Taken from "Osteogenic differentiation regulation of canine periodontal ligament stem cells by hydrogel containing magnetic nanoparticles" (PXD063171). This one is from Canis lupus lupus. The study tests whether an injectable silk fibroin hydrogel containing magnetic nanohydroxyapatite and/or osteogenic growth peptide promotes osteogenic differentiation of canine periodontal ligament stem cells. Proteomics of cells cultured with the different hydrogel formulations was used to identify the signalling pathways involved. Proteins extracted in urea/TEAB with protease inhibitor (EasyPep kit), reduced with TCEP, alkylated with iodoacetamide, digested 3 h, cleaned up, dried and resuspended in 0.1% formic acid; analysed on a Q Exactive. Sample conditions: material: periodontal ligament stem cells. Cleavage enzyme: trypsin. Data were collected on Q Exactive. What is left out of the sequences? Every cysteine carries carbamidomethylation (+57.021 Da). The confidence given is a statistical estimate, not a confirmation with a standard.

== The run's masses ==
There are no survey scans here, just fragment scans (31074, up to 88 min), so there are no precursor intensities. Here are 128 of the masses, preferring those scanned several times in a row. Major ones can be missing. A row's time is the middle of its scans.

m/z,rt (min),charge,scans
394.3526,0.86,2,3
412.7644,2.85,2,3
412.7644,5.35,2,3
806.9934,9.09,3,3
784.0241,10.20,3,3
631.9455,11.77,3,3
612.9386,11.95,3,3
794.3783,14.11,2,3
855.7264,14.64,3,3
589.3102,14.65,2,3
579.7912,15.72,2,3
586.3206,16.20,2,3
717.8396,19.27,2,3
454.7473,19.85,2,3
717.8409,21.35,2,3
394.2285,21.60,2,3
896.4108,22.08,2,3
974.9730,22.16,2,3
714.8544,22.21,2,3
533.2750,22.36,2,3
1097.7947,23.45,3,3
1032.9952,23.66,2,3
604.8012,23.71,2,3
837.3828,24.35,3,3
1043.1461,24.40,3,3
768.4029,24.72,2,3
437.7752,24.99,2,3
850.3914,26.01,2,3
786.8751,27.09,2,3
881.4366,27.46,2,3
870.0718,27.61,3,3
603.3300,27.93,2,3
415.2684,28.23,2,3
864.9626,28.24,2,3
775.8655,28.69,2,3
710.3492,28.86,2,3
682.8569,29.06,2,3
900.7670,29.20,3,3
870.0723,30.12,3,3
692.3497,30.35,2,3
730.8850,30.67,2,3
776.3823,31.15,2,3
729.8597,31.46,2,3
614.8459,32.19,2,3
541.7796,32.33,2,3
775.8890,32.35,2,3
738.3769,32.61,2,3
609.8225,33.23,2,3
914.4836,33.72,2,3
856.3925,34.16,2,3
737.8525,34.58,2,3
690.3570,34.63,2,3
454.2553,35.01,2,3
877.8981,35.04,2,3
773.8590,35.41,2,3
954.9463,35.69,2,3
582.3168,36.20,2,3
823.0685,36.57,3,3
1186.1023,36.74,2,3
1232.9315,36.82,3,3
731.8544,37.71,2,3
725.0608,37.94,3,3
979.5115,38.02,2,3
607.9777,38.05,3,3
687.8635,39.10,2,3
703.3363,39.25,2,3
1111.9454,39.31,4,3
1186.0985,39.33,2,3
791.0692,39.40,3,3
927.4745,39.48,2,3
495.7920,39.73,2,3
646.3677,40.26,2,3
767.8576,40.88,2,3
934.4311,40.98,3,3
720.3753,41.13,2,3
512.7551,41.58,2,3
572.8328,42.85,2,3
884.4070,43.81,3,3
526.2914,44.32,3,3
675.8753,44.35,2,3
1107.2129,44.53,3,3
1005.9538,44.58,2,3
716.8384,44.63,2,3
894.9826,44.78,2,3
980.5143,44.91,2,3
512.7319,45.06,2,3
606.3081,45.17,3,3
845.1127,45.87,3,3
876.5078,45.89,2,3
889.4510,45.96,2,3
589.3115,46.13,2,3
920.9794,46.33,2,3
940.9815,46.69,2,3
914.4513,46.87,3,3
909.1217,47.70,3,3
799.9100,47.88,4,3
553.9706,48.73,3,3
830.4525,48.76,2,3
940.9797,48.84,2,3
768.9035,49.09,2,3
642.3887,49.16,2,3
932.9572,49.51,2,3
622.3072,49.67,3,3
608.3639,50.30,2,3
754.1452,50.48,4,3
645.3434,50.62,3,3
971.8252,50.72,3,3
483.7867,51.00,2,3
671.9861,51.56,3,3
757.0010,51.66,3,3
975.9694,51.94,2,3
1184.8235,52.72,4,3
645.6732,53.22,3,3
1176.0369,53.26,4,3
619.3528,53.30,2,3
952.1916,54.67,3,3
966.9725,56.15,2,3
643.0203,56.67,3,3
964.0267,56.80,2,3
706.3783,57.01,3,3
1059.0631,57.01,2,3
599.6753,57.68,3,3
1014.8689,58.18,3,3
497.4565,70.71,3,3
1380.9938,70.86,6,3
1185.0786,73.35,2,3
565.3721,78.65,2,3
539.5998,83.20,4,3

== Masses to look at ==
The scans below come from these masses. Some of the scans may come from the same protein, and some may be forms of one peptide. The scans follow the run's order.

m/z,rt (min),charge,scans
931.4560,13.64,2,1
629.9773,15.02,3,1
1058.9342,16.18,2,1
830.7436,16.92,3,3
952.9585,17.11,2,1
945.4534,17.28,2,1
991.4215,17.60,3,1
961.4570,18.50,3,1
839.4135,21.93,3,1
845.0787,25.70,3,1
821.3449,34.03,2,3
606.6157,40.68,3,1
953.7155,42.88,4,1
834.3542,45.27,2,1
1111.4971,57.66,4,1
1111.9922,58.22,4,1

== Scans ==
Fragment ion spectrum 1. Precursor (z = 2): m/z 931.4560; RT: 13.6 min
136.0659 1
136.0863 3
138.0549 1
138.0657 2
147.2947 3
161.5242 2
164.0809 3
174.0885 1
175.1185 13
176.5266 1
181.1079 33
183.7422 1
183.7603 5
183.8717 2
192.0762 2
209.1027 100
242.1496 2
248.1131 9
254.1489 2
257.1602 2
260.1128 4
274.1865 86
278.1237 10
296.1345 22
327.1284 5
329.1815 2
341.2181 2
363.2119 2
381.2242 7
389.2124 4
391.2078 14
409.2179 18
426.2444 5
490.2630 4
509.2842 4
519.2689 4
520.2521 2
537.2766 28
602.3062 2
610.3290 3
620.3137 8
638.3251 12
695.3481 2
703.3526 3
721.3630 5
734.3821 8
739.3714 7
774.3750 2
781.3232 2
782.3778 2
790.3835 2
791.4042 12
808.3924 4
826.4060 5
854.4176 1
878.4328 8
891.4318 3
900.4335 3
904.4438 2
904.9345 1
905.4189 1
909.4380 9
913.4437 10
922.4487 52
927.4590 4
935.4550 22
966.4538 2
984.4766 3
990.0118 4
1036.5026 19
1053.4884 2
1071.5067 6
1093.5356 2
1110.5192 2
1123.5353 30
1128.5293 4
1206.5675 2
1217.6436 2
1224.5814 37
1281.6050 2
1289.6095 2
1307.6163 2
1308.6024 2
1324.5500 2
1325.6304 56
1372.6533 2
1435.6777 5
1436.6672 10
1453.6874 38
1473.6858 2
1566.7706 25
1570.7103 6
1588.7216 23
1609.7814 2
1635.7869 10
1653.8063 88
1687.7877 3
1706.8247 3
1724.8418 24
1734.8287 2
Annotated peaks: 175.1185: y1+ +R; 274.1865: y2+ +V; 389.2124: y3+ +D; 490.2630: y4+ +T; 734.3821: y6+ +PF; 791.4042: y7+ +G; 878.4328: y8+ +S; 935.4550: y9+ +G; 1036.5026: y10+ +T; 1123.5353: y11+ +S; 1224.5814: y12+ +T; 1325.6304: y13+ +T; 1453.6874: y14+ +Q; 1566.7706: y15+ +L; 1653.8063: y16+ +S; 1724.8418: y17+ +A; 209.1027: b2+ +HA; 296.1345: b3+ +S; 409.2179: b4+ +L; 537.2766: b5+ +Q; 638.3251: b6+ +T; 739.3714: b7+ +T; 826.4060: b8+ +S; 927.4590: b9+ +T; 984.4766: b10+ +G; 1071.5067: b11+ +S; 1128.5293: b12+ +G; 1372.6533: b14+ +PF; 1473.6858: b15+ +T; 1588.7216: b16+ +D; 1687.7877: b17+ +V; 257.1602: y2-NH3+; 774.3750: y7-NH3+; 1206.5675: y12-H2O+; 1307.6163: y13-H2O+; 1308.6024: y13-NH3+; 1435.6777: y14-H2O+; 1436.6672: y14-NH3+; 1635.7869: y16-H2O+; 1706.8247: y17-H2O+; 854.4176: y17-NH3++; 278.1237: b3-H2O+; 391.2078: b4-H2O+; 519.2689: b5-H2O+; 520.2521: b5-NH3+; 620.3137: b6-H2O+; 721.3630: b7-H2O+; 808.3924: b8-H2O+; 909.4380: b9-H2O+; 966.4538: b10-H2O+; 1053.4884: b11-H2O+; 1110.5192: b12-H2O+; 1570.7103: b16-H2O+; 181.1079: a2+; 381.2242: a4+; 509.2842: a5+; 610.3290: a6+; 922.4487: precursor-H2O++; 242.1496: internal LQ; 329.1815: internal SLQ
Plausible peptides:
  HASLQTTSTGSGPFTDVR	0.99

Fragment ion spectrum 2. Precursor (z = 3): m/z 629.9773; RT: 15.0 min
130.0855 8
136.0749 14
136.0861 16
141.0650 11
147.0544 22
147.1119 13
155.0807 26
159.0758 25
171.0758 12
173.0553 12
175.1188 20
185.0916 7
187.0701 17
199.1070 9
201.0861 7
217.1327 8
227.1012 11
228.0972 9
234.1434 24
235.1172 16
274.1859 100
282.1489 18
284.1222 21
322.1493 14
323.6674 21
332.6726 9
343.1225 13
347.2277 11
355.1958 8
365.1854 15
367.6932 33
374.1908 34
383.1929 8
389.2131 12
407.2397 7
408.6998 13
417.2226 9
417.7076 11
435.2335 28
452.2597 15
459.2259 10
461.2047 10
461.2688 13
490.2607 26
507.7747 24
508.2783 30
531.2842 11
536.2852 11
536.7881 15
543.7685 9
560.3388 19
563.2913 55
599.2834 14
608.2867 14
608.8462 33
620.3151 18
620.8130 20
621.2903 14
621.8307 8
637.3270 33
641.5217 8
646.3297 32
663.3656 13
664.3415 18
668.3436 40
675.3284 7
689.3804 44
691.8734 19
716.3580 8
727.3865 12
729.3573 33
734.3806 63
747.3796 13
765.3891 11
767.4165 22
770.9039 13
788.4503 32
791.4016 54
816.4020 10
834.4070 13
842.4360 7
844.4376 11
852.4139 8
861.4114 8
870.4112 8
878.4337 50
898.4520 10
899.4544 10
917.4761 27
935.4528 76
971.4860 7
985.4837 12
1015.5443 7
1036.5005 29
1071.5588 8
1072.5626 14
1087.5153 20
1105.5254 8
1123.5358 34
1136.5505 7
Relative to scan 1, the neutral mass is about 26.01 Da heavier. Recurring here: scan 1's y3+, y4+, y6+, y7+, y8+, y9+, y10+ and y11+. Shifted by that mass: that scan's b2+ to 235.1172, b3+ to 322.1493, b4+ to 435.2335, b5+ to 563.2913, b6+ to 664.3415.
Annotated peaks: 175.1188: y1+ +R; 274.1859: y2+ +V; 389.2131: y3+ +D; 490.2607: y4+ +T; 637.3270: y5+ +F; 734.3806: y6+ +P; 367.6932: y6++; 791.4016: y7+ +G; 878.4337: y8+ +S; 935.4528: y9+ +G; 1036.5005: y10+ +T; 1123.5358: y11+ +S; 235.1172: b2+ +(+26.02)-HA; 322.1493: b3+ +S; 435.2335: b4+ +L; 563.2913: b5+ +Q; 282.1489: b5++; 664.3415: b6+ +T; 332.6726: b6++; 765.3891: b7+ +T; 383.1929: b7++; 852.4139: b8+ +S; 861.4114: y8-NH3+; 459.2259: y9-H2O++; 1105.5254: y11-H2O+; 417.2226: b4-H2O+; 646.3297: b6-H2O+; 323.6674: b6-H2O++; 747.3796: b7-H2O+; 374.1908: b7-H2O++; 834.4070: b8-H2O+; 417.7076: b8-H2O++; 136.0861: a1+; 407.2397: a4+; 141.0650: internal AS-H2O; 155.0807: internal GP; 159.0758: internal AS
Plausible peptides:
  (+26.02)-HASLQTTSTGSGPFTDVR	0.75

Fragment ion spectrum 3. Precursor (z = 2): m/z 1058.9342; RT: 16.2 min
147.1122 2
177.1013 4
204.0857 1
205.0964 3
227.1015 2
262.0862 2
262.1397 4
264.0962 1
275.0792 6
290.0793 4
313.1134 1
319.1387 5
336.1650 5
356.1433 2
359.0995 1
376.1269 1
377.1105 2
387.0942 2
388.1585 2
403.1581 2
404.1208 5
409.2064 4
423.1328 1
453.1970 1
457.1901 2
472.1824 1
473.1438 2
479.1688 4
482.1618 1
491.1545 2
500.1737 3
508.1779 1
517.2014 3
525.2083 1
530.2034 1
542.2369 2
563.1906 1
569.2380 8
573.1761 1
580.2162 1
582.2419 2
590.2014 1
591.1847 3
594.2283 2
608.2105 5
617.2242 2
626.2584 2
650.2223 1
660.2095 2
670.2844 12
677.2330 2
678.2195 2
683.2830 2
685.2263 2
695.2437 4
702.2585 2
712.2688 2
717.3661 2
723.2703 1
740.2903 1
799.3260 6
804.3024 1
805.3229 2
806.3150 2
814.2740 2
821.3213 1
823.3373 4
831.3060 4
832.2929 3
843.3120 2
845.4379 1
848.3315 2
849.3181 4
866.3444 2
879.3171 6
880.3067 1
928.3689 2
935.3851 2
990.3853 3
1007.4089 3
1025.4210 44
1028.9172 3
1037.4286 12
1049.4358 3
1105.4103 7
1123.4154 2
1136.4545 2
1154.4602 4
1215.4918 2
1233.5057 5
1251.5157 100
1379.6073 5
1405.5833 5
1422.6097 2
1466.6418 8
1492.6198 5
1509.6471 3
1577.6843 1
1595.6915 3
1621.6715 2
Annotated peaks: 147.1122: y1+ +K; 262.1397: y2+ +D; 409.2064: y3+ +F; 569.2380: y4+ +C; 670.2844: y5+ +T; 799.3260: y6+ +E; 928.3689: y7+ +E; 1025.4210: y8+ +P; 1154.4602: y9+ +E; 1251.5157: y10+ +P; 626.2584: y10++; 1422.6097: y11+ +K(+43.01); 1509.6471: y12+ +S; 205.0964: b2+ +GF; 319.1387: b3+ +N; 479.1688: b4+ +C; 608.2105: b5+ +E; 695.2437: b6+ +S; 866.3444: b7+ +K(+43.01); 1007.4089: y8-H2O+; 1136.4545: y9-H2O+; 1233.5057: y10-H2O+; 1405.5833: y11-NH3+; 1492.6198: y12-NH3+; 1621.6715: y13-NH3+; 590.2014: b5-H2O+; 591.1847: b5-NH3+; 677.2330: b6-H2O+; 678.2195: b6-NH3+; 848.3315: b7-H2O+; 849.3181: b7-NH3+; 177.1013: a2+; 580.2162: a5+; 227.1015: internal PE; 262.0862: internal TC; 275.0792: internal NC; 290.0793: internal CE; 356.1433: internal EPE; 359.0995: internal CES-H2O; 377.1105: internal CES; 404.1208: internal NCE; 423.1328: internal CFD; 453.1970: internal PEPE; 457.1901: internal PEET; 491.1545: internal NCES; 582.2419: internal PEPEE; 617.2242: internal PEETC; 683.2830: internal PEPEET
Plausible peptides:
  GFNCESK(+43.01)PEPEETCFDK	0.90

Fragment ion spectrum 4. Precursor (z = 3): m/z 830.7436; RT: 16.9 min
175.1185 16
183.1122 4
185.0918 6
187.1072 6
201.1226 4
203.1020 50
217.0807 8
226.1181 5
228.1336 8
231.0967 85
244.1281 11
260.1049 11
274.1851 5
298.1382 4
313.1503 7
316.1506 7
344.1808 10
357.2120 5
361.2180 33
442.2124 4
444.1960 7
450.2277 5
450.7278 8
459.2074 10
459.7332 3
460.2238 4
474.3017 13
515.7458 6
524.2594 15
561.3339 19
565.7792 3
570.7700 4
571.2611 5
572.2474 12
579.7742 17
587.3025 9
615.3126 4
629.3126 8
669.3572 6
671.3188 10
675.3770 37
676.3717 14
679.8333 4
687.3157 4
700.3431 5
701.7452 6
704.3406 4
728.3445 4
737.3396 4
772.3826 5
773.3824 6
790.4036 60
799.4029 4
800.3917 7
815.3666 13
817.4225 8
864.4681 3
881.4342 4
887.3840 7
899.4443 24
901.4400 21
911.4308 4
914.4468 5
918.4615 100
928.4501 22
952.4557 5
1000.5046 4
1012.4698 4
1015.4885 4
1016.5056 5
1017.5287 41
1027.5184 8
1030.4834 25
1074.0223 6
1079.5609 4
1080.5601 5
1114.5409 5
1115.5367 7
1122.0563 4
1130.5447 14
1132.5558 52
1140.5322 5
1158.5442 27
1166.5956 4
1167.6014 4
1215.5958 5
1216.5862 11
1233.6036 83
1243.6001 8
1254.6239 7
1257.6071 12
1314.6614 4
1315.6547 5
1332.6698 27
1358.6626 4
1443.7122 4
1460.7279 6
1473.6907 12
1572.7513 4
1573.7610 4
Annotated peaks: 175.1185: y1+ +R; 274.1851: y2+ +V; 361.2180: y3+ +S; 474.3017: y4+ +I; 561.3339: y5+ +S; 675.3770: y6+ +N; 790.4036: y7+ +D; 918.4615: y8+ +Q; 459.7332: y8++; 1017.5287: y9+ +V; 1132.5558: y10+ +D; 1233.6036: y11+ +T; 1332.6698: y12+ +V; 1460.7279: y13+ +Q; 952.4557: y17++; 1016.5056: y18++ +K; 1074.0223: y19++ +D; 231.0967: b2+ +TE; 344.1808: b3+ +I; 459.2074: b4+ +D; 587.3025: b5+ +K; 899.4443: b8+ +PSQ; 450.2277: b8++; 1030.4834: b9+ +M; 515.7458: b9++; 1158.5442: b10+ +Q; 579.7742: b10++; 1257.6071: b11+ +V; 629.3126: b11++; 1358.6626: b12+ +T; 679.8333: b12++; 1473.6907: b13+ +D; 737.3396: b13++; 1572.7513: b14+ +V; 773.3824: y7-NH3+; 901.4400: y8-NH3+; 450.7278: y8-H2O++; 1000.5046: y9-NH3+; 1114.5409: y10-H2O+; 1115.5367: y10-NH3+; 1215.5958: y11-H2O+; 1216.5862: y11-NH3+; 1314.6614: y12-H2O+; 1315.6547: y12-NH3+; 1443.7122: y13-NH3+; 1573.7610: y14-H2O+; 1122.0563: y20-NH3++; 881.4342: b8-H2O+; 1012.4698: b9-H2O+; 1140.5322: b10-H2O+; 570.7700: b10-H2O++; 571.2611: b10-NH3++; 671.3188: b12-NH3++; 728.3445: b13-H2O++; 203.1020: a2+; 1130.5447: a10+; 183.1122: internal VT-H2O; 185.0918: internal PS; 187.1072: internal SV; 201.1226: internal VT; 217.0807: internal TD; 228.1336: internal QV; 244.1281: internal DK; 260.1049: internal QM; 298.1382: internal VTD-H2O; 313.1503: internal PSQ; 316.1506: internal VTD; 357.2120: internal IDK; 460.2238: internal MQVT; 572.2474: internal PSQMQ
Plausible peptides:
  TEIDKPSQMQVTDVQDNSISVR	0.99

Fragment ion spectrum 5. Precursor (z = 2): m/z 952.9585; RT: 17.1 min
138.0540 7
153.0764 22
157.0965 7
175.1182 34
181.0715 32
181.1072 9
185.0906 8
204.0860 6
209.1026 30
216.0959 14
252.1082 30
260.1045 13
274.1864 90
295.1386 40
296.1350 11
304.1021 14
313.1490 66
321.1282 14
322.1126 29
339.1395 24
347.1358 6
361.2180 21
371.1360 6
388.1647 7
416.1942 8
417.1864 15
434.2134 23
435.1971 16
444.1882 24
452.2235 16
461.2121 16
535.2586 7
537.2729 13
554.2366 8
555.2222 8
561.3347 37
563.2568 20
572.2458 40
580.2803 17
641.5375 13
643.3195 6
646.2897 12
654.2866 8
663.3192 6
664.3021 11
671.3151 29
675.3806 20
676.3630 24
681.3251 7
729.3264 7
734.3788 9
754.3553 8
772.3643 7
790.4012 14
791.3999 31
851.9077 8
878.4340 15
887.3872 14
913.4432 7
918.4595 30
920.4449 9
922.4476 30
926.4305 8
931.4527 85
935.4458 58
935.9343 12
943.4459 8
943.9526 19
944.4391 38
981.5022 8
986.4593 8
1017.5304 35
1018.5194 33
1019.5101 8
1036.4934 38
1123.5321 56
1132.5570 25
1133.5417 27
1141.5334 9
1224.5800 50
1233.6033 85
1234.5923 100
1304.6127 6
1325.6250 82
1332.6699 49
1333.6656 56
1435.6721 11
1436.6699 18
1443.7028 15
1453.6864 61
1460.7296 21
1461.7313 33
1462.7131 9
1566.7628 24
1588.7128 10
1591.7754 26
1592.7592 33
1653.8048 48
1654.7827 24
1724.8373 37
Relative to scan 1, this peptide measures about 43.00 Da heavier. Shared peaks include scan 1's y10+, y11+, y12+, y13+, y14+, y15+, y16+ and y17+. Shifted by that mass: that scan's b2+ to 252.1082, b3+ to 339.1395, b4+ to 452.2235, b5+ to 580.2803, b6+ to 681.3251.
Annotated peaks: 175.1182: y1+ +R; 274.1864: y2+ +V; 734.3788: y6+; 791.3999: y7+ +G; 878.4340: y8+ +S; 935.4458: y9+ +G; 1036.4934: y10+ +T; 1123.5321: y11+ +S; 1224.5800: y12+ +T; 1325.6250: y13+ +T; 663.3192: y13++; 1453.6864: y14+ +Q; 1566.7628: y15+ +L; 1653.8048: y16+ +S; 1724.8373: y17+ +A; 181.0715: b1+ +(+43.01)-H; 252.1082: b2+ +A; 339.1395: b3+ +S; 452.2235: b4+ +L; 580.2803: b5+ +Q; 681.3251: b6+ +T; 1435.6721: y14-H2O+; 1436.6699: y14-NH3+; 321.1282: b3-H2O+; 434.2134: b4-H2O+; 563.2568: b5-NH3+; 664.3021: b6-NH3+; 153.0764: a1+; 943.9526: precursor-H2O++; 944.4391: precursor-NH3++
Plausible peptides:
  (+43.01)-HASLQTTSTGSGPFTDVR	0.90

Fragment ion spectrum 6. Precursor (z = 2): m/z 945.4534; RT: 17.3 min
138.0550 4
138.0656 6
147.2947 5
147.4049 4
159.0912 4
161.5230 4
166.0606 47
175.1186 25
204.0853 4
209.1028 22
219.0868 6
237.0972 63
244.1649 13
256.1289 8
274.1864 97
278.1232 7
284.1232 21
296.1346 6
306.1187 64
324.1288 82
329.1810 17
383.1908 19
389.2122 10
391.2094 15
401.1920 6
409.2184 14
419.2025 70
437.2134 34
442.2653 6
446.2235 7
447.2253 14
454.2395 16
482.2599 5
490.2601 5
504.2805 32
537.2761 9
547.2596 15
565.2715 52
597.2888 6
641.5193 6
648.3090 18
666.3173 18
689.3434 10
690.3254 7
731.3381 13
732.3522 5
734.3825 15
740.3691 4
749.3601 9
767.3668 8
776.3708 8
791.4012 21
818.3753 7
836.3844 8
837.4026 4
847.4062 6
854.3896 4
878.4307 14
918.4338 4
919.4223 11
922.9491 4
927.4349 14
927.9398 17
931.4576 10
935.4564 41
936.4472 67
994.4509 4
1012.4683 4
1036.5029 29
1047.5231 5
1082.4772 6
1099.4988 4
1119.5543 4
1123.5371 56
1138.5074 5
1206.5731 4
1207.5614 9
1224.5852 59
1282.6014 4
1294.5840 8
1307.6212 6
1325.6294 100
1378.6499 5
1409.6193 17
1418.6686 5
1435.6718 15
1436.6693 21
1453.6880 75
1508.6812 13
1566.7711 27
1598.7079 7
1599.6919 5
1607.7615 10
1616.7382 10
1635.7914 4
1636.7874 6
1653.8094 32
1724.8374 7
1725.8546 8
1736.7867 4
Relative to scan 1, this peptide measures about 27.99 Da heavier. Shared peaks include scan 1's y10+, y11+, y12+, y13+, y14+, y15+, y16+ and y17+. Shifted by that mass: that scan's b2+ to 237.0972, b3+ to 324.1288, b4+ to 437.2134, b5+ to 565.2715, b6+ to 666.3173.
Annotated peaks: 175.1186: y1+ +R; 274.1864: y2+ +V; 389.2122: y3+ +D; 490.2601: y4+ +T; 734.3825: y6+ +PF; 791.4012: y7+ +G; 878.4307: y8+ +S; 935.4564: y9+ +G; 1036.5029: y10+ +T; 1123.5371: y11+ +S; 1224.5852: y12+ +T; 1325.6294: y13+ +T; 1453.6880: y14+ +Q; 1566.7711: y15+ +L; 1653.8094: y16+ +S; 1724.8374: y17+ +A; 166.0606: b1+ +(+27.99)-H; 237.0972: b2+ +A; 324.1288: b3+ +S; 437.2134: b4+ +L; 565.2715: b5+ +Q; 666.3173: b6+ +T; 767.3668: b7+ +T; 854.3896: b8+ +S; 1012.4683: b10+ +TG; 1099.4988: b11+ +S; 918.4338: y9-NH3+; 1206.5731: y12-H2O+; 1207.5614: y12-NH3+; 1307.6212: y13-H2O+; 1435.6718: y14-H2O+; 1436.6693: y14-NH3+; 1635.7914: y16-H2O+; 1636.7874: y16-NH3+; 219.0868: b2-H2O+; 306.1187: b3-H2O+; 419.2025: b4-H2O+; 547.2596: b5-H2O+; 648.3090: b6-H2O+; 749.3601: b7-H2O+; 836.3844: b8-H2O+; 994.4509: b10-H2O+; 1082.4772: b11-NH3+; 1138.5074: b12-H2O+; 1598.7079: b16-H2O+; 1599.6919: b16-NH3+; 138.0656: a1+; 209.1028: a2+; 296.1346: a3+; 409.2184: a4+; 537.2761: a5+; 936.4472: precursor-H2O++; 329.1810: internal SLQ; 1725.8546: y17+ iso1
Plausible peptides:
  (+27.99)-HASLQTTSTGSGPFTDVR	0.90

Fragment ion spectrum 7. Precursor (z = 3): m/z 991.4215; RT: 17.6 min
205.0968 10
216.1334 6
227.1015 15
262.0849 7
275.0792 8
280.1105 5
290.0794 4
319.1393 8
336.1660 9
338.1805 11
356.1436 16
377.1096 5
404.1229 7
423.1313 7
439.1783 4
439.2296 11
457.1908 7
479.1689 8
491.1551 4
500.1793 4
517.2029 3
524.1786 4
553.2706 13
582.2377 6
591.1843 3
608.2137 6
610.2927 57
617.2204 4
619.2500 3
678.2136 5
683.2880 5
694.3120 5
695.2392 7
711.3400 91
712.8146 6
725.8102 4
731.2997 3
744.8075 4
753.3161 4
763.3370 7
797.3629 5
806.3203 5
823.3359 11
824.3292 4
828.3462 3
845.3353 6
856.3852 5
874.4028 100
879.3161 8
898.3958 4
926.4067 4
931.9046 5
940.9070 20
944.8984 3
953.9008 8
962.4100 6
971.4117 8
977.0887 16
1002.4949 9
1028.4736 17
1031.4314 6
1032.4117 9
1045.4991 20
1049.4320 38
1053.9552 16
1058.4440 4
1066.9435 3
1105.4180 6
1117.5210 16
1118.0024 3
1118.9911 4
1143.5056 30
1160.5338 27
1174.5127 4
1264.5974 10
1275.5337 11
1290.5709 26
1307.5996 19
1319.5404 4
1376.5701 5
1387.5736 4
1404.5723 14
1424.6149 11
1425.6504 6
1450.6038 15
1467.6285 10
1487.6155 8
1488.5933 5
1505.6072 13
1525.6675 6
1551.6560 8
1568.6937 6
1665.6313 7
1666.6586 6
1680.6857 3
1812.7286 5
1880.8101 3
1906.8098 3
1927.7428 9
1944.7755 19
Compared with scan 3, this peptide measures about 855.39 Da heavier. The peaks in common include scan 3's b2+, b3+, b4+, b5+ and b6+.
Annotated peaks: 338.1805: y2+ +YR; 439.2296: y3+ +T; 553.2706: y4+ +N; 610.2927: y5+ +G; 711.3400: y6+ +T; 874.4028: y7+ +Y; 1045.4991: y8+ +K(+43.01); 1160.5338: y9+ +D; 1307.5996: y10+ +F; 1467.6285: y11+ +C; 962.4100: y15++; 205.0968: b2+ +GF; 319.1393: b3+ +N; 479.1689: b4+ +C; 608.2137: b5+ +E; 695.2392: b6+ +S; 823.3359: b7+ +K; 1049.4320: b9+ +PE; 1275.5337: b11+ +PE; 1404.5723: b12+ +E; 1505.6072: b13+ +T; 753.3161: b13++; 1665.6313: b14+ +C; 1812.7286: b15+ +F; 1927.7428: b16+ +D; 694.3120: y6-NH3+; 856.3852: y7-H2O+; 1028.4736: y8-NH3+; 1143.5056: y9-NH3+; 1290.5709: y10-NH3+; 1450.6038: y11-NH3+; 725.8102: y11-NH3++; 1551.6560: y12-NH3+; 1680.6857: y13-NH3+; 953.9008: y15-NH3++; 1066.9435: y17-NH3++; 1174.5127: y19-NH3++; 591.1843: b5-NH3+; 678.2136: b6-NH3+; 806.3203: b7-NH3+; 1031.4314: b9-H2O+; 1032.4117: b9-NH3+; 1487.6155: b13-H2O+; 1488.5933: b13-NH3+; 744.8075: b13-NH3++; 824.3292: b14-H2O++; 1376.5701: a12+; 216.1334: internal SK; 227.1015: internal PE; 262.0849: internal TC; 275.0792: internal NC; 290.0794: internal CE; 356.1436: internal EPE; 377.1096: internal CES; 404.1229: internal NCE; 423.1313: internal CFD; 457.1908: internal PEET; 491.1551: internal NCES; 524.1786: internal TCFD; 582.2377: internal PEPEE; 617.2204: internal PEETC; 683.2880: internal PEPEET
Plausible peptides:
  GFNCESKPEPEETCFDK(+43.01)YTGNTYR	0.90

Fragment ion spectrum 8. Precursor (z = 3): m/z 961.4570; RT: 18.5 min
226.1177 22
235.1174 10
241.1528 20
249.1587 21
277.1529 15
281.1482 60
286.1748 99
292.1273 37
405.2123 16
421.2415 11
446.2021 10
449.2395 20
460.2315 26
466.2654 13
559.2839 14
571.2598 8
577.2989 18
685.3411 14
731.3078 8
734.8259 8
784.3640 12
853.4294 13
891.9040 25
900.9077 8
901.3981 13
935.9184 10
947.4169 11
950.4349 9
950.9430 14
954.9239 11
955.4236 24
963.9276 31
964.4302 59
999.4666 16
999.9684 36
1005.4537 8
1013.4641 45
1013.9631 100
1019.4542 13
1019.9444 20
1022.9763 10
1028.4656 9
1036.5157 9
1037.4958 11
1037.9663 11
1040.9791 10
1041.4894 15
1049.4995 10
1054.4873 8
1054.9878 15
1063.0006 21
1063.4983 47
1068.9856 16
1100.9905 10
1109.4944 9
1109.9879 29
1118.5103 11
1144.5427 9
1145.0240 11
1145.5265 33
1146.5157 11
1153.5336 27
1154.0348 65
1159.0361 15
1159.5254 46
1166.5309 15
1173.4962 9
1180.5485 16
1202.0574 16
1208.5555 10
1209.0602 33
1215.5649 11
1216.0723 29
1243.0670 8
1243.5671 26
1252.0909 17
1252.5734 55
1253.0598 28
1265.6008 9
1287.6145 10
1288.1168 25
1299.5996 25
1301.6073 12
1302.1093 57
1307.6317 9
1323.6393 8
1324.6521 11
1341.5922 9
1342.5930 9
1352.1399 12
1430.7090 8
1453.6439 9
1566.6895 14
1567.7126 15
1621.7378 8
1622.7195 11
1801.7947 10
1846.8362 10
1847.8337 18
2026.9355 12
Annotated peaks: 281.1482: y2+ +VY; 1453.6439: y13+; 1621.7378: y15+ +PA; 1846.8362: y17+ +PQ; 1040.9791: y19++ +PH; 1153.5336: y21++ +PQ; 286.1748: b3+ +TAI; 449.2395: b4+ +Y; 577.2989: b5+ +Q; 1036.5157: b9+; 1252.0909: b23++; 1301.6073: b24++ +V; 1118.5103: y10-H2O+; 1144.5427: y21-H2O++; 1145.0240: y21-NH3++; 1208.5555: y22-H2O++; 1209.0602: y22-NH3++; 559.2839: b5-H2O+; 2026.9355: b18-NH3+; 1013.4641: b18-H2O++; 1013.9631: b18-NH3++; 1063.0006: b19-H2O++; 1063.4983: b19-NH3++; 1243.0670: b23-H2O++; 1243.5671: b23-NH3++; 421.2415: a4+; 405.2123: internal IYQ; 460.2315: internal PQPH; 685.3411: internal PQPHPQ; 1041.4894: y19++ iso1; 1154.0348: y21++ iso1; 1847.8337: y17+ iso1
Plausible peptides:
  TAIYQPQPHPQPAPYGHCVTDSGVVY	0.90

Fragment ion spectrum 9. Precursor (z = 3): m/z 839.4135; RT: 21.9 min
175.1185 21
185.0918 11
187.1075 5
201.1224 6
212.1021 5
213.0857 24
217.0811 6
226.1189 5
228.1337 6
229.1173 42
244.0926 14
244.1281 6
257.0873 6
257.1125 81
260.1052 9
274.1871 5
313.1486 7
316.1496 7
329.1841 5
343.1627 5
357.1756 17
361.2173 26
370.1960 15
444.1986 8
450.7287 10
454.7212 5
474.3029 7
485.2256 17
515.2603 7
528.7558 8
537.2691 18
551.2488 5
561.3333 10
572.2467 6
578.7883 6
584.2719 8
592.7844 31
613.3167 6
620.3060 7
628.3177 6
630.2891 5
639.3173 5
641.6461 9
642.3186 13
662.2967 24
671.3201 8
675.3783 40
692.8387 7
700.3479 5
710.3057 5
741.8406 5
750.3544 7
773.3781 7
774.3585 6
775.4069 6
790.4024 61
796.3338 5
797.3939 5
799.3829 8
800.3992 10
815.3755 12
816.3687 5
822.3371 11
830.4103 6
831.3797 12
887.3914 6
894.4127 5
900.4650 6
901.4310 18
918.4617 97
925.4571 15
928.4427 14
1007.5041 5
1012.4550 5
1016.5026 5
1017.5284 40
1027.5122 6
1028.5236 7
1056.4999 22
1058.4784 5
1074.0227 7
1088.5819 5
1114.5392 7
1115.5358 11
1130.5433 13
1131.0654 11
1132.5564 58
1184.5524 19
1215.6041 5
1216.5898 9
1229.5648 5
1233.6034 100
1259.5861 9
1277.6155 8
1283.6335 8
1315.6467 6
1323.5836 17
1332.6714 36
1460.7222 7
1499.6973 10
Annotated peaks: 175.1185: y1+ +R; 274.1871: y2+ +V; 361.2173: y3+ +S; 474.3029: y4+ +I; 561.3333: y5+ +S; 675.3783: y6+ +N; 790.4024: y7+ +D; 918.4617: y8+ +Q; 1017.5284: y9+ +V; 1132.5564: y10+ +D; 1233.6034: y11+ +T; 1332.6714: y12+ +V; 1460.7222: y13+ +Q; 1016.5026: y18++; 1074.0227: y19++ +D; 257.1125: b2+ +(+26.02)-TE; 370.1960: b3+ +I; 485.2256: b4+ +D; 613.3167: b5+ +K; 797.3939: b7+ +PS; 925.4571: b8+ +Q; 1056.4999: b9+ +M; 528.7558: b9++; 1184.5524: b10+ +Q; 592.7844: b10++; 1283.6335: b11+ +V; 642.3186: b11++; 692.8387: b12++ +T; 1499.6973: b13+ +D; 750.3544: b13++; 329.1841: y6-H2O++; 773.3781: y7-NH3+; 901.4310: y8-NH3+; 450.7287: y8-H2O++; 1114.5392: y10-H2O+; 1115.5358: y10-NH3+; 1215.6041: y11-H2O+; 1216.5898: y11-NH3+; 1315.6467: y12-NH3+; 1007.5041: y18-H2O++; 454.7212: b8-NH3++; 584.2719: b10-NH3++; 741.8406: b13-NH3++; 229.1173: a2+; 185.0918: internal PS; 187.1075: internal SV; 201.1224: internal VT; 217.0811: internal TD; 228.1337: internal QV; 244.0926: internal QD; 244.1281: internal DK; 260.1052: internal QM; 313.1486: internal PSQ; 316.1496: internal VTD; 343.1627: internal DVQ; 572.2467: internal PSQMQ; 671.3201: internal PSQMQV
Plausible peptides:
  (+26.02)-TEIDKPSQMQVTDVQDNSISVR	0.40

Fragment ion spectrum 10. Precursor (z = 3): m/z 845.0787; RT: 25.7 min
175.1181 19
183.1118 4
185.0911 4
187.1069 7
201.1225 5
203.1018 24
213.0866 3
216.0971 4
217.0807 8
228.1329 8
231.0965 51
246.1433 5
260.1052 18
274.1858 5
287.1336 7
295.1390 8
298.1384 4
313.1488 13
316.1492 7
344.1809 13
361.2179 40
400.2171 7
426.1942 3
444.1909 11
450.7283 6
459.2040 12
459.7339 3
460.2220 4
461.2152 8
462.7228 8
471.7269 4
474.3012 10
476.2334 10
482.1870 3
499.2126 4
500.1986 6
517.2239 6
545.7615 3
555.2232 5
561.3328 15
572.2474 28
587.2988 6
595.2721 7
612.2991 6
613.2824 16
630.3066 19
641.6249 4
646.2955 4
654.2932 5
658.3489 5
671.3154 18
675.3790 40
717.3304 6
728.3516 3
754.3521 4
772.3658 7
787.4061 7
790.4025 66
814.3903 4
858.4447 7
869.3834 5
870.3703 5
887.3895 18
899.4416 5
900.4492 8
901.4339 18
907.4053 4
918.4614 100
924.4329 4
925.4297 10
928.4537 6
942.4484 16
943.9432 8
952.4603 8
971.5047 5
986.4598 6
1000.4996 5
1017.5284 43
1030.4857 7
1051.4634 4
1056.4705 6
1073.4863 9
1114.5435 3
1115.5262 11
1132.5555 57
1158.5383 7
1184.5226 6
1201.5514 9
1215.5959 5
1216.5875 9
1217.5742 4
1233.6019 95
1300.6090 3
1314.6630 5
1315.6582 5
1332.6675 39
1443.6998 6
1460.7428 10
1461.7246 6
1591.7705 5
Against scan 4, this peptide measures about 43.01 Da heavier. Recurring here: scan 4's y7+, y8+, y8++, y9+, y10+, y11+, y12+ and y17++. Shifted by that mass, divided by the ion's charge: scan 4's b5+ to 630.3066, b8+ to 942.4484, b8++ to 471.7269, b9+ to 1073.4863, b10+ to 1201.5514.
Annotated peaks: 175.1181: y1+ +R; 274.1858: y2+ +V; 361.2179: y3+ +S; 474.3012: y4+ +I; 561.3328: y5+ +S; 675.3790: y6+ +N; 790.4025: y7+ +D; 918.4614: y8+ +Q; 459.7339: y8++; 1017.5284: y9+ +V; 1132.5555: y10+ +D; 1233.6019: y11+ +T; 1332.6675: y12+ +V; 1591.7705: y14+ +MQ; 952.4603: y17++ +PSQ; 1216.5875: y21++; 231.0965: b2+ +TE; 344.1809: b3+ +I; 459.2040: b4+ +D; 630.3066: b5+ +K(+43.01); 814.3903: b7+ +PS; 942.4484: b8+ +Q; 471.7269: b8++; 1073.4863: b9+ +M; 1201.5514: b10+ +Q; 1300.6090: b11+ +V; 658.3489: y6-NH3+; 900.4492: y8-H2O+; 901.4339: y8-NH3+; 450.7283: y8-H2O++; 1000.4996: y9-NH3+; 1114.5435: y10-H2O+; 1115.5262: y10-NH3+; 1215.5959: y11-H2O+; 1314.6630: y12-H2O+; 1443.6998: y13-NH3+; 943.9432: y17-NH3++; 213.0866: b2-H2O+; 612.2991: b5-H2O+; 613.2824: b5-NH3+; 924.4329: b8-H2O+; 925.4297: b8-NH3+; 462.7228: b8-H2O++; 1056.4705: b9-NH3+; 1184.5226: b10-NH3+; 203.1018: a2+; 183.1118: internal VT-H2O; 185.0911: internal PS; 187.1069: internal SV; 201.1225: internal VT; 216.0971: internal SQ; 217.0807: internal TD; 228.1329: internal QV; 260.1052: internal QM; 287.1336: internal DK(+43.01); 295.1390: internal PSQ-H2O; 298.1384: internal VTD-H2O; 313.1488: internal PSQ; 316.1492: internal VTD; 400.2171: internal IDK(+43.01); 444.1909: internal PSQM; 460.2220: internal MQVT; 572.2474: internal PSQMQ; 671.3154: internal PSQMQV; 1315.6582: y12-H2O+ iso1
Plausible peptides:
  TEIDK(+43.01)PSQMQVTDVQDNSISVR	0.90

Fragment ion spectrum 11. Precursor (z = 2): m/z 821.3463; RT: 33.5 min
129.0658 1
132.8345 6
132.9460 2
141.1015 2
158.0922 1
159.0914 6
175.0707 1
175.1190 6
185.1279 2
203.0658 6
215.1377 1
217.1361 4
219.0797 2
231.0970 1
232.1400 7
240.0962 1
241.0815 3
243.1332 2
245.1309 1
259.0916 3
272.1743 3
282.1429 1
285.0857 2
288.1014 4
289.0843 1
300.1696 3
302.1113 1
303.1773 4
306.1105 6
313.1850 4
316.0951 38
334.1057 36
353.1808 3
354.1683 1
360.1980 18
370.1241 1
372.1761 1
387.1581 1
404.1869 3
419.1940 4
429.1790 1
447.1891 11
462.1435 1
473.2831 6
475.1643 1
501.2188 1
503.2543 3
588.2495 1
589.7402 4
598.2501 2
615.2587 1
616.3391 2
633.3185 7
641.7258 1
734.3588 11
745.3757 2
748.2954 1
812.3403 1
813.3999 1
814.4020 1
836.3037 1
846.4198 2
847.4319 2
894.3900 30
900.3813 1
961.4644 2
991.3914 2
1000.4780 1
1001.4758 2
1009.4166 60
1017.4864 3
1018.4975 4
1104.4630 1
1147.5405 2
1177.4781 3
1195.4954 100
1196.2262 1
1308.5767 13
Annotated peaks: 175.1190: y1+ +R; 232.1400: y2+ +G; 303.1773: y3+ +A; 360.1980: y4+ +G; 473.2831: y5+ +I; 633.3185: y6+ +C; 734.3588: y7+ +T; 894.3900: y8+ +C; 1009.4166: y9+ +D; 1195.4954: y10+ +W; 598.2501: y10++; 1308.5767: y11+ +I; 203.0658: b2+ +DS; 334.1057: b3+ +M; 447.1891: b4+ +I; 748.2954: b6+ +WD; 158.0922: y1-NH3+; 1177.4781: y10-H2O+; 589.7402: y10-NH3++; 316.0951: b3-H2O+; 429.1790: b4-H2O+; 615.2587: b5-H2O+; 175.0707: a2+; 306.1105: a3+; 419.1940: a4+; 812.3403: precursor-H2O++; 129.0658: internal GA; 217.1361: internal MI-CO; 219.0797: internal SM; 245.1309: internal MI; 272.1743: internal IW-CO; 300.1696: internal IW; 302.1113: internal WD; 462.1435: internal WDC; 159.0914: immonium W
Plausible peptides:
  DSMIWDCTCIGAGR	0.99
Another precursor seems to contribute: IAQLEEELEEEQGNTELVNDR, charge 3, m/z 820.06; its peaks: 185.1279: b2+; 313.1850: b3+; 404.1869: y3+; 503.2543: y4+; 616.3391: y5+; 813.3999: b7+

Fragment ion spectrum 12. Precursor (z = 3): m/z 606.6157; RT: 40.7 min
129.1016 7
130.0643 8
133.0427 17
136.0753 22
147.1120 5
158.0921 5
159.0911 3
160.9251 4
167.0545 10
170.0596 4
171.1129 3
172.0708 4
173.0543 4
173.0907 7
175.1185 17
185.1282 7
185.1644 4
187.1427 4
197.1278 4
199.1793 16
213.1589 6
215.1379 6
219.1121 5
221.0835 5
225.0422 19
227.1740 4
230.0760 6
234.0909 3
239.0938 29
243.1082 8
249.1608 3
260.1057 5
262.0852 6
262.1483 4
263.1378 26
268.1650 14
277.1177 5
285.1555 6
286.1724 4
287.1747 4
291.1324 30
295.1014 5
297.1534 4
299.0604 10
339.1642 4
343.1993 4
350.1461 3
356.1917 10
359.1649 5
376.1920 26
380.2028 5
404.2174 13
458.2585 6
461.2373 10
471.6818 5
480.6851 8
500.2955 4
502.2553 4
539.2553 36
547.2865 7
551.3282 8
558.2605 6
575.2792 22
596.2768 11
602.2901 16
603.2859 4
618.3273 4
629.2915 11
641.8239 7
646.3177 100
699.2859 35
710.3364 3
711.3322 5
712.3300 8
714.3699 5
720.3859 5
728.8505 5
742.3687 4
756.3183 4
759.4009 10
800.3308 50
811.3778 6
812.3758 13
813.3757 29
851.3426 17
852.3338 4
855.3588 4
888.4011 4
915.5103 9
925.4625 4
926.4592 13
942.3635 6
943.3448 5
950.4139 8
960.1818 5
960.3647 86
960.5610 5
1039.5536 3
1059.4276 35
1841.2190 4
Annotated peaks: 175.1185: y1+ +R; 262.1483: y2+ +S; 376.1920: y4+ +GG; 539.2553: y5+ +Y; 699.2859: y6+ +C; 350.1461: y6++; 800.3308: y7+ +T; 960.3647: y8+ +C; 480.6851: y8++; 1059.4276: y9+ +V; 291.1324: b2+ +(+26.02)-TY; 404.2174: b3+ +L; 461.2373: b4+ +G; 575.2792: b5+ +N; 646.3177: b6+ +A; 759.4009: b7+ +L; 158.0921: y1-NH3+; 359.1649: y4-NH3+; 943.3448: y8-NH3+; 471.6818: y8-H2O++; 629.2915: b6-NH3+; 742.3687: b7-NH3+; 263.1378: a2+; 547.2865: a5+; 171.1129: internal LG; 172.0708: internal GN; 185.1282: internal AL; 185.1644: internal LV-CO; 213.1589: internal LV; 234.0909: internal CT-CO; 243.1082: internal GNA; 260.1057: internal VC; 262.0852: internal CT; 285.1555: internal LGN; 356.1917: internal LGNA; 133.0427: immonium C(cam); 136.0753: immonium Y
Plausible peptides:
  (+26.02)-TYLGNALVCTCYGGSR	0.80

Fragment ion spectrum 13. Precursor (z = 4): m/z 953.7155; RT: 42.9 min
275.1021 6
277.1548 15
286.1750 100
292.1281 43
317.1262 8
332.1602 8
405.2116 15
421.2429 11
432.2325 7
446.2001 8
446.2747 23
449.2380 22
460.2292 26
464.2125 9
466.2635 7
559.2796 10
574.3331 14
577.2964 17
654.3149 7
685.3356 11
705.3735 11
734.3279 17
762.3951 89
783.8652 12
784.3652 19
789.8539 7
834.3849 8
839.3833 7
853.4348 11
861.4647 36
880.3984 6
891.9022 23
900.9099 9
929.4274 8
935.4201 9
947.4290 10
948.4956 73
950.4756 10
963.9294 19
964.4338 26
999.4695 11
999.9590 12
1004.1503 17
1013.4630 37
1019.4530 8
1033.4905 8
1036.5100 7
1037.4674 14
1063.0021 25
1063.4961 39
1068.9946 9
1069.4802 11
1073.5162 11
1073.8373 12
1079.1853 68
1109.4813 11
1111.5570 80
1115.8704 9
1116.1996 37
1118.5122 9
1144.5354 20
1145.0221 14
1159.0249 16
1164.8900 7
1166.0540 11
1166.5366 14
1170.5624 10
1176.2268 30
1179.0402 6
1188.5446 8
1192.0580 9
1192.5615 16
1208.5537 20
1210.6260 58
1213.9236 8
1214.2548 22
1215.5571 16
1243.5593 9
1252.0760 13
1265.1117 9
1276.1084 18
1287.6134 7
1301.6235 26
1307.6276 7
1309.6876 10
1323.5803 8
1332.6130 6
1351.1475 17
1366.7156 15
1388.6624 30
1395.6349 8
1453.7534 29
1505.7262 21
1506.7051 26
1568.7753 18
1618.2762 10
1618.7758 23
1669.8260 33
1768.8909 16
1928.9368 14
Against scan 8, the neutral mass is about 929.48 Da heavier. The peaks in common include scan 8's b3+, b4+, b5+, b9+ and b23++. Moved by the same mass, divided by the ion's charge: that scan's y2+ to 1210.6260 (y10+ here), y19++ to 1505.7262 (y27++ here), y21++ to 1618.2762 (y29++ here).
Annotated peaks: 446.2747: y3+ +WLK; 574.3331: y4+ +Q; 705.3735: y5+ +M; 762.3951: y6+ +G; 861.4647: y7+ +V; 948.4956: y8+ +S; 1111.5570: y9+ +Y; 1210.6260: y10+ +V; 1309.6876: y11+ +V; 1366.7156: y12+ +G; 1453.7534: y13+ +S; 1568.7753: y14+ +D; 1669.8260: y15+ +T; 1768.8909: y16+ +V; 1928.9368: y17+ +C; 1033.4905: y18++ +H; 1192.0580: y21++ +PYG; 1276.1084: y23++ +PA; 1388.6624: y25++ +PQ; 1505.7262: y27++ +PH; 1004.1503: y27+++; 1618.2762: y29++ +PQ; 1079.1853: y29+++; 1176.2268: y31+++ +YQ; 1213.9236: y32+++ +I; 286.1750: b3+ +TAI; 449.2380: b4+ +Y; 577.2964: b5+ +Q; 1036.5100: b9+; 1252.0760: b23++; 1351.1475: b25++ +VV; 1013.4630: b18-H2O++; 1063.0021: b19-H2O++; 1063.4961: b19-NH3++; 1243.5593: b23-NH3++; 421.2429: a4+; 277.1548: internal IY; 292.1281: internal YQ; 317.1262: internal GMQ; 332.1602: internal APY; 405.2116: internal IYQ; 460.2292: internal PQPH; 685.3356: internal PQPHPQ; 1192.5615: y21++ iso1; 1214.2548: y32+++ iso1; 1618.7758: y29++ iso1
Plausible peptides:
  TAIYQPQPHPQPAPYGHCVTDSGVVYSVGMQWLK	0.99

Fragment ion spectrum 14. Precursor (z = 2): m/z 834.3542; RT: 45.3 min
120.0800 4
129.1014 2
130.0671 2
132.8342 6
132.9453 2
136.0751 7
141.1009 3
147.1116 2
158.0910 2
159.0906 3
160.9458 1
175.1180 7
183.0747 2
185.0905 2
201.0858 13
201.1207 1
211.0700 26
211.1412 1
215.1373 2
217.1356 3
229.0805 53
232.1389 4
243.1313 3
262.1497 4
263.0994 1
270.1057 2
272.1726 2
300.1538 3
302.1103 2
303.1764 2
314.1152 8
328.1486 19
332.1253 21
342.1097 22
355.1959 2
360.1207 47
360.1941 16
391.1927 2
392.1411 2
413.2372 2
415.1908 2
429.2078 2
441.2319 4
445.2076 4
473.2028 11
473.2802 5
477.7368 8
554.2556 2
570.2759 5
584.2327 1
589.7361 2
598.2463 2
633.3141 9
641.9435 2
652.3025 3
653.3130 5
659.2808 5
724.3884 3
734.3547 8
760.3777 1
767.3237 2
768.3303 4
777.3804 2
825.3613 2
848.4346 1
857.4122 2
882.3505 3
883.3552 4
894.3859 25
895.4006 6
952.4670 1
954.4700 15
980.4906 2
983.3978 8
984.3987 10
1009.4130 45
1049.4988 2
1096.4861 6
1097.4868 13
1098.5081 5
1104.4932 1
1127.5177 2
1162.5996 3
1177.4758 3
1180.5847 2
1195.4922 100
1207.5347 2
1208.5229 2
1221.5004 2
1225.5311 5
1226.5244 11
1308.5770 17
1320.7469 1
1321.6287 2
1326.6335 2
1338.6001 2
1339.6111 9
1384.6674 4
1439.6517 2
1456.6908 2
Compared with scan 11, the neutral mass is about 26.02 Da heavier. Shared peaks include that scan's y5+, y6+, y7+, y8+, y9+, y10+, y10++ and y11+. Shifted by that mass: scan 11's b2+ to 229.0805, b3+ to 360.1207, b4+ to 473.2028.
Annotated peaks: 175.1180: y1+ +R; 232.1389: y2+ +G; 303.1764: y3+ +A; 360.1941: y4+ +G; 473.2802: y5+ +I; 633.3141: y6+ +C; 734.3547: y7+ +T; 894.3859: y8+ +C; 1009.4130: y9+ +D; 1195.4922: y10+ +W; 598.2463: y10++; 1308.5770: y11+ +I; 229.0805: b2+ +(+26.02)-DS; 360.1207: b3+ +M; 473.2028: b4+ +I; 659.2808: b5+ +W; 158.0910: y1-NH3+; 1177.4758: y10-H2O+; 589.7361: y10-NH3++; 211.0700: b2-H2O+; 342.1097: b3-H2O+; 201.0858: a2+; 332.1253: a3+; 445.2076: a4+; 302.1103: internal WD; 159.0906: immonium W
Plausible peptides:
  (+26.02)-DSMIWDCTCIGAGR	0.85

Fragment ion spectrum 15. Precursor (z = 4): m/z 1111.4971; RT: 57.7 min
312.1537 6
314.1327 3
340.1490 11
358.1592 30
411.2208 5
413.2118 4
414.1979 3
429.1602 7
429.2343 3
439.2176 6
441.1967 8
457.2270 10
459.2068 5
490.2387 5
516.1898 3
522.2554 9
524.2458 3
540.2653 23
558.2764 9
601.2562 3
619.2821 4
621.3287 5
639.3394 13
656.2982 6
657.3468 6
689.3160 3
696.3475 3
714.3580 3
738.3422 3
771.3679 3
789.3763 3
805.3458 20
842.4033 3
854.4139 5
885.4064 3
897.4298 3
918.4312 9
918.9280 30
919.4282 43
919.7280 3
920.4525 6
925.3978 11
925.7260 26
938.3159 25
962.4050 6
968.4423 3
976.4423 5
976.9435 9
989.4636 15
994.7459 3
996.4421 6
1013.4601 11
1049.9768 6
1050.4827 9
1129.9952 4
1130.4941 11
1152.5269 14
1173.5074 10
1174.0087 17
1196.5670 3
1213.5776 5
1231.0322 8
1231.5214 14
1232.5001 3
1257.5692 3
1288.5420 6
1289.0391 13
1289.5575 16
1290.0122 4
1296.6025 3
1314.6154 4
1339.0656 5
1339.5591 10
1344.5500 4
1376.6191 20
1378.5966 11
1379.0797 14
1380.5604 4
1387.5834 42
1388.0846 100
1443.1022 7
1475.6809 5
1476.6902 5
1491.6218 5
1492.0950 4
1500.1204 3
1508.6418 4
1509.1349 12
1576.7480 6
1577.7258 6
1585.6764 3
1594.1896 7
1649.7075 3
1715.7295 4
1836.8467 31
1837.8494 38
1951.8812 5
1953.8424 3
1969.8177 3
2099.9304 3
Annotated peaks: 490.2387: y3+ +WER; 619.2821: y4+ +E; 805.3458: y6+ +GE; 918.4312: y7+ +I; 989.4636: y8+ +A; 1152.5269: y9+ +Y; 1376.6191: y11+ +SH; 1475.6809: y12+ +V; 738.3422: y12++; 1576.7480: y13+ +T; 1836.8467: y15+ +PY; 918.9280: y15++; 1951.8812: y16+ +D; 976.4423: y16++; 1049.9768: y17++ +F; 1129.9952: y18++ +C; 1173.5074: y19++ +S; 1231.0322: y20++ +D; 1288.5420: y21++ +D; 1339.0656: y22++ +T; 1387.5834: y23++ +P; 925.3978: y23+++; 1508.6418: y25++ +NQ; 358.1592: b3+ +EEV; 457.2270: b4+ +V; 558.2764: b5+ +T; 657.3468: b6+ +V; 714.3580: b7+ +G; 1314.6154: b13+; 1378.5966: y23-H2O++; 1379.0797: y23-NH3++; 1443.1022: y24-NH3++; 1500.1204: y25-NH3++; 340.1490: b3-H2O+; 439.2176: b4-H2O+; 540.2653: b5-H2O+; 639.3394: b6-H2O+; 696.3475: b7-H2O+; 897.4298: b9-H2O+; 1296.6025: b13-H2O+; 429.2343: a4+; 314.1327: internal PTD; 413.2118: internal QGLN; 414.1979: internal DQGL; 429.1602: internal PTDD; 516.1898: internal PTDDS; 919.4282: y15++ iso1; 925.7260: y23+++ iso1; 976.9435: y16++ iso1; 1050.4827: y17++ iso1; 1130.4941: y18++ iso1; 1174.0087: y19++ iso1; 1289.0391: y21++ iso1; 1339.5591: y22++ iso1; 1388.0846: y23++ iso1; 1476.6902: y12+ iso1; 1509.1349: y25++ iso1; 1837.8494: y15+ iso1
Plausible peptides:
  EEVVTVGNSVDQGLNQPTDDSCFDPYTVSHYAIGEEWER	0.99

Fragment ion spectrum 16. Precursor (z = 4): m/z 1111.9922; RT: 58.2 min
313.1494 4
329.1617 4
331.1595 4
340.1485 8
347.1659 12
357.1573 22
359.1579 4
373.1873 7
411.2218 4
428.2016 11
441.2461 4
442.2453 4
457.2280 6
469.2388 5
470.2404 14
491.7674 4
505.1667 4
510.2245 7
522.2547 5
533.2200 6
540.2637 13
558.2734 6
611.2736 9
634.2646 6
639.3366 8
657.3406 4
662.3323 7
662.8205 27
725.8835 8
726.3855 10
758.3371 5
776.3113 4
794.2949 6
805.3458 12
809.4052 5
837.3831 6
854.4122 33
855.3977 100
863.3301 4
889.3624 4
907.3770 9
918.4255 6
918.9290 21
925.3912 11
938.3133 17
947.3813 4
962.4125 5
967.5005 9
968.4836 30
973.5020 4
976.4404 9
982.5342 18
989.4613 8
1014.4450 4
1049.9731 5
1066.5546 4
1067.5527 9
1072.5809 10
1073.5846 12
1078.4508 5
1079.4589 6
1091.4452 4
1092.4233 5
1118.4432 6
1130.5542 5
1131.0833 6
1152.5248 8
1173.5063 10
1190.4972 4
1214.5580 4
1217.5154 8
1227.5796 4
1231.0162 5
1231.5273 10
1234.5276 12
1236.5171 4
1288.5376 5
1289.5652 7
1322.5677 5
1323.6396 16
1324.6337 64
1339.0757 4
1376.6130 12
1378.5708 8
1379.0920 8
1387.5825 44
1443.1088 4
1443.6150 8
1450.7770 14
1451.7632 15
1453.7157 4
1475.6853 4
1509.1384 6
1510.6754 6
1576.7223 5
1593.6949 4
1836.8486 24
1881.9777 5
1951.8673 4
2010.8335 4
Annotated peaks: 805.3458: y6+; 918.4255: y7+ +I; 989.4613: y8+ +A; 1152.5248: y9+ +Y; 1376.6130: y11+ +SH; 1475.6853: y12+ +V; 1576.7223: y13+ +T; 1836.8486: y15+ +PY; 918.9290: y15++; 1951.8673: y16+ +D; 976.4404: y16++; 1049.9731: y17++ +F; 1173.5063: y19++ +SC; 1231.0162: y20++ +D; 1288.5376: y21++ +D; 1387.5825: y23++ +PT; 925.3912: y23+++; 1593.6949: y27++; 457.2280: b4+; 558.2734: b5+ +T; 657.3406: b6+ +V; 1378.5708: y23-H2O++; 1443.1088: y24-NH3++; 340.1485: b3-H2O+; 540.2637: b5-H2O+; 639.3366: b6-H2O+; 1231.5273: y20++ iso1; 1443.6150: y24-NH3++ iso1
Plausible peptides:
  EEVVTVGN(+0.98)SVDQGLNQPTDDSCFDPYTVSHYAIGEEWER isolated at M+1	0.35
  EEVVTVGNSVDQGLN(+0.98)QPTDDSCFDPYTVSHYAIGEEWER isolated at M+1	0.30
  EEVVTVGNSVDQGLNQ(+0.98)PTDDSCFDPYTVSHYAIGEEWER isolated at M+1	0.05
  EEVVTVGNSVDQ(+0.98)GLNQPTDDSCFDPYTVSHYAIGEEWER isolated at M+1	0.05

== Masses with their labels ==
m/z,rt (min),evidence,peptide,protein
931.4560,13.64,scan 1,HASLQTTSTGSGPFTDVR,FN1
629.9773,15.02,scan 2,(+26.02)-HASLQTTSTGSGPFTDVR (uncertain),"FN1, if the peptide is right"
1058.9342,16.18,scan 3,GFNCESK(+43.01)PEPEETCFDK,FN1
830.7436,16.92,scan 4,TEIDKPSQMQVTDVQDNSISVR,a variant or close relative of FN1
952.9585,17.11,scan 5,(+43.01)-HASLQTTSTGSGPFTDVR,FN1
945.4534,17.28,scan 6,(+27.99)-HASLQTTSTGSGPFTDVR,FN1
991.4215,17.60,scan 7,GFNCESKPEPEETCFDK(+43.01)YTGNTYR,FN1
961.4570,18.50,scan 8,TAIYQPQPHPQPAPYGHCVTDSGVVY,FN1
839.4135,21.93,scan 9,(+26.02)-TEIDKPSQMQVTDVQDNSISVR (only a guess),"a variant or close relative of FN1, if the peptide is right"
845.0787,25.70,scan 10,TEIDK(+43.01)PSQMQVTDVQDNSISVR,a variant or close relative of FN1
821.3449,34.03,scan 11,DSMIWDCTCIGAGR,FN1
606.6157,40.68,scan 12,(+26.02)-TYLGNALVCTCYGGSR (uncertain),"FN1, if the peptide is right"
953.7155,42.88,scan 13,TAIYQPQPHPQPAPYGHCVTDSGVVYSVGMQWLK,FN1
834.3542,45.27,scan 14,(+26.02)-DSMIWDCTCIGAGR,FN1
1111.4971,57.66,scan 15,EEVVTVGNSVDQGLNQPTDDSCFDPYTVSHYAIGEEWER,a variant or close relative of FN1
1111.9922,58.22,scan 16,EEVVTVGN(+0.98)SVDQGLNQPTDDSCFDPYTVSHYAIGEEWER isolated at M+1 (uncertain),a variant or close relative of FN1

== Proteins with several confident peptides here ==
- Scans 1, 3, 4, 5, 6, 7, 8, 10, 11, 13, 14, 15 and 16: 8 peptides of Fibronectin (FN1, Q28275) or of its close relatives. Scans 2, 9 and 12 may belong here too.